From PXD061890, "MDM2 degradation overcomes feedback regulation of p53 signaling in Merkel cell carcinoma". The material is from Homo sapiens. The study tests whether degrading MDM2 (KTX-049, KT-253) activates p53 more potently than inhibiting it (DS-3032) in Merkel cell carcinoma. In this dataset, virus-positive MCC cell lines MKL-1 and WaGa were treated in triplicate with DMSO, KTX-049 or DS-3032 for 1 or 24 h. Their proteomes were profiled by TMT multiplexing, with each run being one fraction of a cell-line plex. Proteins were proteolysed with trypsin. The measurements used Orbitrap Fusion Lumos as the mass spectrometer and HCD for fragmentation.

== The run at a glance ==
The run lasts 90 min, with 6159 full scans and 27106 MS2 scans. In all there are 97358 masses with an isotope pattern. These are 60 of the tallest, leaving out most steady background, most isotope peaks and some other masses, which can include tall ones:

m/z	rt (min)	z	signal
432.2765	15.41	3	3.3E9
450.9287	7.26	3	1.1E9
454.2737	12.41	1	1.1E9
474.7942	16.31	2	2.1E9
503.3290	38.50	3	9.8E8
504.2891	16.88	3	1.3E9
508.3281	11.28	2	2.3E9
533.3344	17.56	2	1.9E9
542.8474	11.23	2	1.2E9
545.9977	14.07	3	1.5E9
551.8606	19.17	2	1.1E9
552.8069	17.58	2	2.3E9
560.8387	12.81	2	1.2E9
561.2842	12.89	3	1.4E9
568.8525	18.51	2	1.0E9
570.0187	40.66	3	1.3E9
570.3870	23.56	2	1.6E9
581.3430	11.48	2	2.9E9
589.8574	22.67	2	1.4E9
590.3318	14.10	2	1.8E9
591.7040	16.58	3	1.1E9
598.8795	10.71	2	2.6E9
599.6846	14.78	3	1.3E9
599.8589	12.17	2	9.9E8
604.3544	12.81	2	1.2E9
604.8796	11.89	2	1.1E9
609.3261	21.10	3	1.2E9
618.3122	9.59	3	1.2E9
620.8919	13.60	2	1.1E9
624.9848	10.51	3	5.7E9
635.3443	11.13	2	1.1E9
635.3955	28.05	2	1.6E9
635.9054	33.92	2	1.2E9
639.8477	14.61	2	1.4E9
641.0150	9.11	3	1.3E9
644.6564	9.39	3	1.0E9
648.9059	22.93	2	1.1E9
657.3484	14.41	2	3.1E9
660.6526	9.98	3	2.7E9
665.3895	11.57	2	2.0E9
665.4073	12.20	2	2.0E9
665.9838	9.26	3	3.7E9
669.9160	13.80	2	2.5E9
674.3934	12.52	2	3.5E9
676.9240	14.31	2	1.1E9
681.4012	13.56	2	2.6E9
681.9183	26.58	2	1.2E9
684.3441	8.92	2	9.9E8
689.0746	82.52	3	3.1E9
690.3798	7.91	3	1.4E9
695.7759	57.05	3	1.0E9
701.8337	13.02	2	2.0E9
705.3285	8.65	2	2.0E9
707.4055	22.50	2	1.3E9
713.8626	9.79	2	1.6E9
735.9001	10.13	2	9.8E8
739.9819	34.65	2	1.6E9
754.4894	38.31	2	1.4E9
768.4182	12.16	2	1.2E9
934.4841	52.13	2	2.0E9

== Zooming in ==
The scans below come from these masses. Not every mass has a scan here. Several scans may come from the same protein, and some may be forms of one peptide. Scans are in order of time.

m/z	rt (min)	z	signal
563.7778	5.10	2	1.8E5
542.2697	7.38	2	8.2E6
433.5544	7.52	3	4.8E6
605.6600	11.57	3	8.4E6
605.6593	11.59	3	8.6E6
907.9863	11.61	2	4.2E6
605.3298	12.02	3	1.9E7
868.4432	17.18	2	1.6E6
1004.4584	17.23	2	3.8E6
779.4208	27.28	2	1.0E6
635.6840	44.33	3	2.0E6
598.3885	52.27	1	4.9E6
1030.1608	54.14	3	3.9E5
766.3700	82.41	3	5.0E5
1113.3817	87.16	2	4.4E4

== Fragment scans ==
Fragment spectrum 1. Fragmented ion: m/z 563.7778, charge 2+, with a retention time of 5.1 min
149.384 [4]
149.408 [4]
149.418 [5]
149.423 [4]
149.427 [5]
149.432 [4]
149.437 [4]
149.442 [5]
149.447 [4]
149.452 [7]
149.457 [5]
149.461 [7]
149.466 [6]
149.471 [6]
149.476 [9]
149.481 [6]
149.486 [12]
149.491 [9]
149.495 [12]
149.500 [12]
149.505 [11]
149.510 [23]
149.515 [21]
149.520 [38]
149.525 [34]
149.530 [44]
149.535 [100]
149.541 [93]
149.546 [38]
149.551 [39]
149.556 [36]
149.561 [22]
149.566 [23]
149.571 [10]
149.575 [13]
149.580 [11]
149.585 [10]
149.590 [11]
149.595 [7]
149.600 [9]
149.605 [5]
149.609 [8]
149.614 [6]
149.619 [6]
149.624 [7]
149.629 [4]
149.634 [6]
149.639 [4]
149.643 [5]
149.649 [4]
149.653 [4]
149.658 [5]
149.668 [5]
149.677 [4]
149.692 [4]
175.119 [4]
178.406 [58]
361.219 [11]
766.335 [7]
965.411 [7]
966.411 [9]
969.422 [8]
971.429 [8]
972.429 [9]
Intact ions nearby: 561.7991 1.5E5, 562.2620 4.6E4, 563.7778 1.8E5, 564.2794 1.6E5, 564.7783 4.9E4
Rank 1: [TMTpro]-EC[Carbamidomethyl]GDVSR
Conf.: 75%
Runners-up: something else 25%
Source protein: Transcription elongation factor A protein-like 3 (TCEAL3, Q969E4) (or a close relative), if the peptide is right
Fragment matches: y1+ 175.119, y3+ 361.219, b4+ 766.335

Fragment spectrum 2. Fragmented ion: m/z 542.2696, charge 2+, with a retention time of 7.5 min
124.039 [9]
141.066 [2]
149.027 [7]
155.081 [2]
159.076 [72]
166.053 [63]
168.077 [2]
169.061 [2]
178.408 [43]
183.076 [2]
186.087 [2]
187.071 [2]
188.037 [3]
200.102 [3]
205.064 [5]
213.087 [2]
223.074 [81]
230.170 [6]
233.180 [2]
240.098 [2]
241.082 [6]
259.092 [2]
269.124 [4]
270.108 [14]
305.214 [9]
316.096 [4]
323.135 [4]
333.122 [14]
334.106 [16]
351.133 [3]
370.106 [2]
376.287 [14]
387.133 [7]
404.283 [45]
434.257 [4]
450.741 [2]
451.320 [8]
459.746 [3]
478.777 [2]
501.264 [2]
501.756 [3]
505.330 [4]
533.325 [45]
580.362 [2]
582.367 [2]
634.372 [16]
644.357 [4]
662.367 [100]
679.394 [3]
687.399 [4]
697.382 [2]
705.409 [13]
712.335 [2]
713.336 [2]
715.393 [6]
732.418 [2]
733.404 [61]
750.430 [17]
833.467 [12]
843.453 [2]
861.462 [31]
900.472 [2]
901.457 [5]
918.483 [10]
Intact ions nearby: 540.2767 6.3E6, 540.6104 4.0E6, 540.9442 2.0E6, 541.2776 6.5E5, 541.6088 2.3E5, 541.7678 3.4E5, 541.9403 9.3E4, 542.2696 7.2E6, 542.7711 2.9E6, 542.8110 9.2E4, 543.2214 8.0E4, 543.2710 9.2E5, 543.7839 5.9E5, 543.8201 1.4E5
Rank 1: [TMTpro]-VEEAQGM[Oxidation]
Conf.: 99%
Runners-up: none found
Source protein: Luc7-like protein 3 (LUC7L3, O95232)
Fragment matches: y1+ 166.053, y2+ 223.074, y3+ 351.133, b1+ 404.283, b2+ 533.325, b3+ 662.367, b4+ 733.404, b5+ 861.462, b6+ 918.483, y2-CH4SO+ 159.076, y2-H2O+ 205.064, y3-H2O+ 333.122, y3-NH3+ 334.106, b3-H2O+ 644.357, b4-H2O+ 715.393, b5-H2O+ 843.453, b6-H2O+ 900.472, b6-NH3+ 901.457, a1+ 376.287, a2+ 505.330, a3+ 634.372, a4+ 705.409, a5+ 833.467, int(QG) 186.087, int(AQ) 200.102, int(EE-H2O) 241.082, int(EE) 259.092, whole tag 305.214

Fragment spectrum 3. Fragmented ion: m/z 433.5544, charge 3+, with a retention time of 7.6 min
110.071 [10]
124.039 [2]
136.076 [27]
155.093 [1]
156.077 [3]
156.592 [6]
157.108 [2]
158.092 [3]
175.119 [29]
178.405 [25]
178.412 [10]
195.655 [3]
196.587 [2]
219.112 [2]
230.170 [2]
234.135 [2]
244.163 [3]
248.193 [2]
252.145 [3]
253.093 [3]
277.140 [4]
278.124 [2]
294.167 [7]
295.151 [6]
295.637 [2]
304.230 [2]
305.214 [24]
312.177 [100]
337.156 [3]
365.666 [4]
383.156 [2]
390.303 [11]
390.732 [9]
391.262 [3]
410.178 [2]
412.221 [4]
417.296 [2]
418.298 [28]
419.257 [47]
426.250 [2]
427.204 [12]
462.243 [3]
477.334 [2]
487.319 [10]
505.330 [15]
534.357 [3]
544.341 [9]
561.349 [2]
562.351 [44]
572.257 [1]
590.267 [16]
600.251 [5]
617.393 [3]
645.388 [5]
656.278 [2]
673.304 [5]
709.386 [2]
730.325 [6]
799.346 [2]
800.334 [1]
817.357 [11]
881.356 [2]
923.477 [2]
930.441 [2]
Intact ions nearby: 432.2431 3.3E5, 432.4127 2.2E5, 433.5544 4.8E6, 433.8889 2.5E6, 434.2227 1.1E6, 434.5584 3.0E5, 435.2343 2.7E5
Rank 1: [TMTpro]-LSGM[Oxidation]YDHR
Conf.: 99%
Runners-up: none found
Source protein: Heterogeneous nuclear ribonucleoprotein F (HNRNPF, P52597)
Fragment matches: y1+ 175.119, y2+ 312.177, y2++ 156.592, y3+ 427.204, y4+ 590.267, y4++ 295.637, y7+ 881.356, b1+ 418.298, b2+ 505.330, b3+ 562.351, b4+ 709.386, y1-H2O+ 157.108, y1-NH3+ 158.092, y2-H2O+ 294.167, y2-NH3+ 295.151, y3-NH3+ 410.178, y4-H2O+ 572.257, y5-CH4SO+ 673.304, y6-CH4SO+ 730.325, y7-CH4SO+ 817.357, b2-H2O+ 487.319, b3-H2O+ 544.341, b4-CH4SO+ 645.388, b6-CH4SO+ 923.477, a1+ 390.303, a2+ 477.334, a3+ 534.357, prec-CH4SO+++ 412.221, int(DH) 253.093, imm. H 110.071, imm. Y 136.076, whole tag 305.214

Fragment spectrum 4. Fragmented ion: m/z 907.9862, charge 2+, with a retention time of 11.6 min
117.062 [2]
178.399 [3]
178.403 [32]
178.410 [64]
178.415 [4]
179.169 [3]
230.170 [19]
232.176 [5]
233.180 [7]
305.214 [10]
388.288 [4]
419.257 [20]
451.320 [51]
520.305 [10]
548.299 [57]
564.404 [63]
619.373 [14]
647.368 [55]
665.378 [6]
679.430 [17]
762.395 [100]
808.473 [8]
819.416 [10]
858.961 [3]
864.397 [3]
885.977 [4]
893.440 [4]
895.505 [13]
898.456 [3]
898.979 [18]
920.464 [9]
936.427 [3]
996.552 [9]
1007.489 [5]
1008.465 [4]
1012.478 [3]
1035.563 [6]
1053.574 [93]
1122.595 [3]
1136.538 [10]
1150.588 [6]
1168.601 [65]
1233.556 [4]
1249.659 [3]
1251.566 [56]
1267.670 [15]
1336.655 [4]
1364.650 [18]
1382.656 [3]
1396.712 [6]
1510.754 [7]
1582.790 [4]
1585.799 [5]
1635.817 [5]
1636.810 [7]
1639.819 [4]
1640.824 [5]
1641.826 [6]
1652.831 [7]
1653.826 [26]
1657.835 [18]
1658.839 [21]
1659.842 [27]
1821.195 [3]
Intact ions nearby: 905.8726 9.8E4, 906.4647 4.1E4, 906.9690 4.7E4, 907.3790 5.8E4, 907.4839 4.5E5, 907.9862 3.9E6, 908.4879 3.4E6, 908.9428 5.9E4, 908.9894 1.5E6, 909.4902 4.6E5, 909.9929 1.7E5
Rank 1: [TMTpro]-NEVN[Deamidated]GTSEDIK[TMTpro]
Conf.: 99%
Runners-up: none found
Source protein: Luc7-like protein 3 (LUC7L3, O95232)
Fragment matches: y1+ 451.320, y2+ 564.404, y3+ 679.430, y4+ 808.473, y5+ 895.505, y6+ 996.552, y7+ 1053.574, y8+ 1168.601, y9+ 1267.670, y10+ 1396.712, b1+ 419.257, b2+ 548.299, b3+ 647.368, b4+ 762.395, b5+ 819.416, b6+ 920.464, b7+ 1007.489, b8+ 1136.538, b9+ 1251.566, b10+ 1364.650, y7-H2O+ 1035.563, y8-H2O+ 1150.588, y9-H2O+ 1249.659, b9-H2O+ 1233.556, a2+ 520.305, a3+ 619.373, a10+ 1336.655, prec-H2O++ 898.979, whole tag 305.214

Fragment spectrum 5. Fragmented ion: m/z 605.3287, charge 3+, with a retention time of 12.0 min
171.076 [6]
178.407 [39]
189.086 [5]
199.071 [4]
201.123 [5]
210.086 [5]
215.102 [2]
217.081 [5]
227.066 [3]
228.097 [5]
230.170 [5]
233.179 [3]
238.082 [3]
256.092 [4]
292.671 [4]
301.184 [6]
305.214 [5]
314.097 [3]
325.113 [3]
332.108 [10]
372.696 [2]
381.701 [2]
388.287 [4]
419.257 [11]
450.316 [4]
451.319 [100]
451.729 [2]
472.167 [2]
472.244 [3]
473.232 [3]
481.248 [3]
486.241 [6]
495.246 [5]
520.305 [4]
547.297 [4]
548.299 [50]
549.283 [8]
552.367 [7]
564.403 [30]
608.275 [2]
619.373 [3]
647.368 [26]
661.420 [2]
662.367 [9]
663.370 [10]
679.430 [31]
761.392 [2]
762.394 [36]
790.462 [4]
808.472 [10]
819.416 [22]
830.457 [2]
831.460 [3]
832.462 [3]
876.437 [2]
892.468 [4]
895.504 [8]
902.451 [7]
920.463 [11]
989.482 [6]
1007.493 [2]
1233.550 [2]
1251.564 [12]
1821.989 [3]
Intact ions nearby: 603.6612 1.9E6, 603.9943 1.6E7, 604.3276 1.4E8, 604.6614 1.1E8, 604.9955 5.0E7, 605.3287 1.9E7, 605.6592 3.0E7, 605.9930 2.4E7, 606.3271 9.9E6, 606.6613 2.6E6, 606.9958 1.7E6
Against scan 4, the neutral mass is about 0.99 Da lighter. Shared peaks include that scan's b1+, b2+, b3+, y1+, y2+, y3+, y4+ and y5+.
Rank 1: [TMTpro]-NEVNGTSEDIK[TMTpro]
Conf.: 99%
Runners-up: none found
Source protein: Luc7-like protein 3 (LUC7L3, O95232)
Fragment matches: y1+ 451.319, y2+ 564.403, y3+ 679.430, y4+ 808.472, y5+ 895.504, b1+ 419.257, b2+ 548.299, b3+ 647.368, y3-H2O+ 661.420, y4-H2O+ 790.462, b6-NH3+ 902.451, b7-NH3+ 989.482, b9-NH3+ 1233.550, a2+ 520.305, a3+ 619.373, int(TS-H2O) 171.076, int(TS) 189.086, int(SE-H2O) 199.071, int(SE) 217.081, int(SED-H2O) 314.097, int(SED) 332.108, whole tag 305.214

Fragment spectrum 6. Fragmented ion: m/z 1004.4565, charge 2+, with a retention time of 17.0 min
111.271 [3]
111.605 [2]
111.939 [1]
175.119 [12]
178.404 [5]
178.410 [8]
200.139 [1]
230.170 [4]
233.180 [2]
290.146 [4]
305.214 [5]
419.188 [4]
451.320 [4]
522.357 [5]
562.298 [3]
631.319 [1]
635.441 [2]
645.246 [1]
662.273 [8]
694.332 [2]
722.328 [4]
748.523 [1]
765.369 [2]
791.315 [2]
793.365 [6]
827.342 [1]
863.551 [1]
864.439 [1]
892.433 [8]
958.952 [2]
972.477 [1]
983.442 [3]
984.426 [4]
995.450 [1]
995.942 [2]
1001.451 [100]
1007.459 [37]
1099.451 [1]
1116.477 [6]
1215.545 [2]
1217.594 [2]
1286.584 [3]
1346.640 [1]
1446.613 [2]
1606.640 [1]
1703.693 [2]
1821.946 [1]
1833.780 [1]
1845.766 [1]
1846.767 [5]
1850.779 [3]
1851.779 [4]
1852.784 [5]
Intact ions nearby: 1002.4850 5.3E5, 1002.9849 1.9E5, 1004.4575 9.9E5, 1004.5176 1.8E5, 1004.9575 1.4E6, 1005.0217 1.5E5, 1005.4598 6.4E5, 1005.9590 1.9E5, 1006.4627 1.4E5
Rank 1: [TMTpro]-PC[Carbamidomethyl]C[Carbamidomethyl]AVDPIENEEDR
Conf.: 99%
Runners-up: none found
Source protein: E3 ubiquitin-protein ligase UBR4 (UBR4, Q5T4S7)
Fragment matches: y1+ 175.119, y2+ 290.146, y3+ 419.188, y5+ 662.273, y6+ 791.315, y8+ 1001.451, y9+ 1116.477, y10+ 1215.545, y11+ 1286.584, y12+ 1446.613, y13+ 1606.640, b2+ 562.298, b3+ 722.328, b4+ 793.365, b5+ 892.433, b6+ 1007.459, b8+ 1217.594, b9+ 1346.640, b13+ 1833.780, y5-NH3+ 645.246, y8-H2O+ 983.442, y8-NH3+ 984.426, y9-NH3+ 1099.451, a3+ 694.332, a4+ 765.369, a5+ 864.439, prec-H2O++ 995.450, prec-NH3++ 995.942, whole tag 305.214

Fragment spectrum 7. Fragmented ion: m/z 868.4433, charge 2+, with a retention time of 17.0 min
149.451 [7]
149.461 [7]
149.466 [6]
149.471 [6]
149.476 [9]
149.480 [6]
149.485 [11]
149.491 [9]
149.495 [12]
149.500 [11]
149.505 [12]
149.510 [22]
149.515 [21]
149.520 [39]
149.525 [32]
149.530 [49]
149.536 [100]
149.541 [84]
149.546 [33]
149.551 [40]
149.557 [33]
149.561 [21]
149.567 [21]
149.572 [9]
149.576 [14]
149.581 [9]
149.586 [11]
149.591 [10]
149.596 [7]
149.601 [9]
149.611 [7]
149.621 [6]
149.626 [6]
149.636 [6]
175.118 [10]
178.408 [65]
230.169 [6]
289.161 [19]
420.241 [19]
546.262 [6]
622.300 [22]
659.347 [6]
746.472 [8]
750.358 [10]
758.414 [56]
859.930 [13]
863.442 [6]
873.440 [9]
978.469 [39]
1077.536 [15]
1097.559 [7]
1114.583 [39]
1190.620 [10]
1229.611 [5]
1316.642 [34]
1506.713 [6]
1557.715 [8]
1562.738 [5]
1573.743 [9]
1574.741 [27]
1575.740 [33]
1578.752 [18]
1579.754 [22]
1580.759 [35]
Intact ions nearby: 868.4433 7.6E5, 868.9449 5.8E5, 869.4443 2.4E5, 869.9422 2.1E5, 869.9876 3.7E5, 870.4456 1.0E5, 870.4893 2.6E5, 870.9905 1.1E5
Rank 1: [TMTpro]-DSDQLDVIQENR
Conf.: 99%
Runners-up: none found
Source protein: E3 ubiquitin-protein ligase UBR4 (UBR4, Q5T4S7)
Fragment matches: y1+ 175.118, y2+ 289.161, y4+ 546.262, y5+ 659.347, y6+ 758.414, y7+ 873.440, y9+ 1114.583, y10+ 1229.611, y11+ 1316.642, b1+ 420.241, b3+ 622.300, b4+ 750.358, b5+ 863.442, b6+ 978.469, b7+ 1077.536, b8+ 1190.620, y9-NH3+ 1097.559, prec-NH3++ 859.930

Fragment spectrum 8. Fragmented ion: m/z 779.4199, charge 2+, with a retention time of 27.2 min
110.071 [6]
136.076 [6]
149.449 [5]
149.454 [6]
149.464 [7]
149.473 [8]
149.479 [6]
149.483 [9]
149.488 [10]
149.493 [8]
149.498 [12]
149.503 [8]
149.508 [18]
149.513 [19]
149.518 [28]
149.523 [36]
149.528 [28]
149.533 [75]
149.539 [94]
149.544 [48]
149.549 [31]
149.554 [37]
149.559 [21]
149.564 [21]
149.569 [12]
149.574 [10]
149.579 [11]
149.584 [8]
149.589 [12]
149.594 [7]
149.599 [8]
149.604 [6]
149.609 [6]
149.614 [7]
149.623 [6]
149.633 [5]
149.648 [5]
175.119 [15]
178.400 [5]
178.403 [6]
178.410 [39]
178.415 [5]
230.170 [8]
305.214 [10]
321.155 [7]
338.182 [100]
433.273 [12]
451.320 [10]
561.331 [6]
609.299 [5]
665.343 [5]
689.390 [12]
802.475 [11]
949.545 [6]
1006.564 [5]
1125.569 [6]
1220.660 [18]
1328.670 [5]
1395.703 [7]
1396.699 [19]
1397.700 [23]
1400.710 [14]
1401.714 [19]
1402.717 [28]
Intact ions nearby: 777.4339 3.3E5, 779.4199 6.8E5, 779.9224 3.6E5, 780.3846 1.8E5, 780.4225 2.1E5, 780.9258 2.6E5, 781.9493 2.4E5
Rank 1: [TMTpro]-QQQLFGVDYR
Conf.: 99%
Runners-up: none found
Source protein: E3 ubiquitin-protein ligase HECTD3 (HECTD3, Q5T447)
Fragment matches: y1+ 175.119, y2+ 338.182, y5+ 609.299, y9+ 1125.569, b1+ 433.273, b2+ 561.331, b3+ 689.390, b4+ 802.475, b5+ 949.545, b6+ 1006.564, b8+ 1220.660, y2-NH3+ 321.155, imm. Y 136.076, whole tag 305.214

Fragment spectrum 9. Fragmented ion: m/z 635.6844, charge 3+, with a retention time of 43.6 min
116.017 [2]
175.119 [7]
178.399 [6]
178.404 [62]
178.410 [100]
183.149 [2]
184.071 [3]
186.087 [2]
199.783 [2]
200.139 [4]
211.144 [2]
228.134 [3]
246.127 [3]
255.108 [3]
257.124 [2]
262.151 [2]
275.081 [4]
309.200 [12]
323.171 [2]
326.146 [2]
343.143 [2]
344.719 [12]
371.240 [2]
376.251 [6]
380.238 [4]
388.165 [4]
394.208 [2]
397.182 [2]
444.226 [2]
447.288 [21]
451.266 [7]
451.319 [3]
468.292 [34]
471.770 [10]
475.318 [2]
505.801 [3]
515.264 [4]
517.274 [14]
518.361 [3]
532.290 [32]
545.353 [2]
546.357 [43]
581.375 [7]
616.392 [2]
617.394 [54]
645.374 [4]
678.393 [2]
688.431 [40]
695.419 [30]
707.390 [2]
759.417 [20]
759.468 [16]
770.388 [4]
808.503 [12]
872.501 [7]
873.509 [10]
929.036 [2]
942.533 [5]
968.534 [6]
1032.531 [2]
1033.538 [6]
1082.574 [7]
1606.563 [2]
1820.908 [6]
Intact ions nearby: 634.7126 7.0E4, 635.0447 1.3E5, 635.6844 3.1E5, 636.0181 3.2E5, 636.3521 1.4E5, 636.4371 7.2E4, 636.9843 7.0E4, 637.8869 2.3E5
Rank 1: no confident match

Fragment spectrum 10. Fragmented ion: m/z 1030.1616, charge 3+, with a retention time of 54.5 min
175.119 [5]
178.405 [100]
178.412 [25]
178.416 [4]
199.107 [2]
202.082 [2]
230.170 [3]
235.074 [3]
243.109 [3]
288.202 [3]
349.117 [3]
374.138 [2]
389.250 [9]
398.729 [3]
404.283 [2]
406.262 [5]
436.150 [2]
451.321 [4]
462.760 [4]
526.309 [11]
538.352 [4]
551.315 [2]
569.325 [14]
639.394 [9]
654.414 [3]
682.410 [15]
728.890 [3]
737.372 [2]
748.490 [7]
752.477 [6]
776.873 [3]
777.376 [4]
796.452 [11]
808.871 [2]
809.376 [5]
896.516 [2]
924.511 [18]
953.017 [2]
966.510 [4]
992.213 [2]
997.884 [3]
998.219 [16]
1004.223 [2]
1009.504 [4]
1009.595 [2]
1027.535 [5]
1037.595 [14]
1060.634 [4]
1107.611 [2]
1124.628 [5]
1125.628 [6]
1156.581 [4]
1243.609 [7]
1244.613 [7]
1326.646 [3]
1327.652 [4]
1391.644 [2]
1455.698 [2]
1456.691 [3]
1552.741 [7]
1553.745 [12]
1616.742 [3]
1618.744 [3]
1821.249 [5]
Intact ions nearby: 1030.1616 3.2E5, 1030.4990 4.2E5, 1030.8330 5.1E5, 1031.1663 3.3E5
Rank 1: [TMTpro]-TYINQLSM[Oxidation]NSPEM[Oxidation]SEC[Carbamidomethyl]DILHTLR
Conf.: 99%
Runners-up: none found
Source protein: E3 ubiquitin-protein ligase UBR4 (UBR4, Q5T4S7)
Fragment matches: y1+ 175.119, y2+ 288.202, y3+ 389.250, y4+ 526.309, y5+ 639.394, y6+ 752.477, y8+ 1027.535, y9+ 1156.581, y10+ 1243.609, y13+ 1616.742, y13++ 808.871, b1+ 406.262, b2+ 569.325, b3+ 682.410, b4+ 796.452, b5+ 924.511, b6+ 1037.595, b7+ 1124.628, y11-CH4SO+ 1326.646, y13-CH4SO+ 1552.741, y13-CH4SO++ 776.873, b2-H2O+ 551.315, b10-NH3+ 1455.698, a3+ 654.414, a5+ 896.516, a6+ 1009.595, int(SM[Oxidation]N) 349.117, int(PEM[Oxidation]) 374.138, int(SM[Oxidation]NS) 436.150, y13-CH4SO++ 13C 777.376, b7+ 13C 1125.628, y10+ 13C 1244.613, y11-CH4SO+ 13C 1327.652, b10-NH3+ 13C 1456.691, y13-CH4SO+ 13C 1553.745

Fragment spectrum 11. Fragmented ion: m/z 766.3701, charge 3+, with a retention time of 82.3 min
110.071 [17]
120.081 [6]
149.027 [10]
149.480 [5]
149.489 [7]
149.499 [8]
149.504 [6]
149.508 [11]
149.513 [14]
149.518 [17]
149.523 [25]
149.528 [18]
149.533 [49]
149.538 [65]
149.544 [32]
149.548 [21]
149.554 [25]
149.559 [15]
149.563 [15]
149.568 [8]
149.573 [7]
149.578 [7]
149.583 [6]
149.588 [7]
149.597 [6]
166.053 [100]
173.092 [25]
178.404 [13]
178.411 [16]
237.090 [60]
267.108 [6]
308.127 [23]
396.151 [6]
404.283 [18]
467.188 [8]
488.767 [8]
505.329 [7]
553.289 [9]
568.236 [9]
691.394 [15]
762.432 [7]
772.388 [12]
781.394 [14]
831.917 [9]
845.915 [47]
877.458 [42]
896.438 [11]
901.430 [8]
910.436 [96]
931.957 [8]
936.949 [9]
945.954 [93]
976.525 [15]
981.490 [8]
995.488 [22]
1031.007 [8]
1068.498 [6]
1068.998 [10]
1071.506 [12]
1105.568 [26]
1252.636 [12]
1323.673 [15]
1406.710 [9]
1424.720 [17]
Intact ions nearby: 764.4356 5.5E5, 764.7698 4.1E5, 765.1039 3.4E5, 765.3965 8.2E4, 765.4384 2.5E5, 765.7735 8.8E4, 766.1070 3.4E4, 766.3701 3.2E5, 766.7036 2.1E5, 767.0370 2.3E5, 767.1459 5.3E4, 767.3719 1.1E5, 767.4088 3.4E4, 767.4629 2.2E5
Rank 1: [TMTpro]-VTGEADVEFATHEEAVAAM[Oxidation]
Conf.: 99%
Runners-up: none found
Source protein: Heterogeneous nuclear ribonucleoprotein F (HNRNPF, P52597)
Fragment matches: y1+ 166.053, y2+ 237.090, y3+ 308.127, b1+ 404.283, b2+ 505.329, b4+ 691.394, b5+ 762.432, b6+ 877.458, b7+ 976.525, b8+ 1105.568, b9+ 1252.636, b10+ 1323.673, b11+ 1424.720, b12++ 781.394, b13++ 845.915, b14++ 910.436, b15++ 945.954, b16++ 995.488, b17++ 1031.007, y2-CH4SO+ 173.092, b11-H2O+ 1406.710, b12-H2O++ 772.388, b14-H2O++ 901.430, b15-H2O++ 936.949, int(HE) 267.108, int(HEE) 396.151, int(HEEA) 467.188, imm. H 110.071, imm. F 120.081

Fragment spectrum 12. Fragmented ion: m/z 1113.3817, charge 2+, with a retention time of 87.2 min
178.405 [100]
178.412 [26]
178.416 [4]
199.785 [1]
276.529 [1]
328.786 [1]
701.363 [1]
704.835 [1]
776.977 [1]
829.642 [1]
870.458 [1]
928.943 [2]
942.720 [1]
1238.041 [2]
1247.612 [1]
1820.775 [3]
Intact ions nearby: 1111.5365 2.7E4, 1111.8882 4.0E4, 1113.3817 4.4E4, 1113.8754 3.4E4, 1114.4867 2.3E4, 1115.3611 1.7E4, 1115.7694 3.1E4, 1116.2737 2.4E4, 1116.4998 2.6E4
Rank 1: no confident match

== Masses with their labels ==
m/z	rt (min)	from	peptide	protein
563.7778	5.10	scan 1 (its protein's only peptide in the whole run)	[TMTpro]-EC[Carbamidomethyl]GDVSR (uncertain)	TCEAL3 (or a close relative), if the peptide is right (rests on one peptide)
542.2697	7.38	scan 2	[TMTpro]-VEEAQGM[Oxidation]	LUC7L3
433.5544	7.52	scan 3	[TMTpro]-LSGM[Oxidation]YDHR	HNRNPF
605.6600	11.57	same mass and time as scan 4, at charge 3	[TMTpro]-NEVN[Deamidated]GTSEDIK[TMTpro]	LUC7L3
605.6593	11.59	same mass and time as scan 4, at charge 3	[TMTpro]-NEVN[Deamidated]GTSEDIK[TMTpro]	LUC7L3
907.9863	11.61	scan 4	[TMTpro]-NEVN[Deamidated]GTSEDIK[TMTpro]	LUC7L3
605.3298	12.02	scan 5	[TMTpro]-NEVNGTSEDIK[TMTpro]	LUC7L3
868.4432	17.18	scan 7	[TMTpro]-DSDQLDVIQENR	UBR4
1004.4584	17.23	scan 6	[TMTpro]-PC[Carbamidomethyl]C[Carbamidomethyl]AVDPIENEEDR	UBR4
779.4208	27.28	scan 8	[TMTpro]-QQQLFGVDYR	HECTD3
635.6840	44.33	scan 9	unknown	-
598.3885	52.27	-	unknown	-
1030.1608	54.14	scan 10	[TMTpro]-TYINQLSM[Oxidation]NSPEM[Oxidation]SEC[Carbamidomethyl]DILHTLR	UBR4
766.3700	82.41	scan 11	[TMTpro]-VTGEADVEFATHEEAVAAM[Oxidation]	HNRNPF
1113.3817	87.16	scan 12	unknown	-

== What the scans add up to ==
- Scans 2, 4 and 5: 2 peptides of Luc7-like protein 3 (LUC7L3, O95232). These scans cover residues 152-158 and 414-424 of its 432 residues.
- Scans 3 and 11: 2 peptides of Heterogeneous nuclear ribonucleoprotein F (HNRNPF, P52597). These scans cover residues 268-275 and 327-345 of its 415 residues.
- Scans 6, 7 and 10: 3 peptides of E3 ubiquitin-protein ligase UBR4 (UBR4, Q5T4S7). These scans cover residues 1018-1040, 1478-1489 and 3719-3732 of its 5183 residues.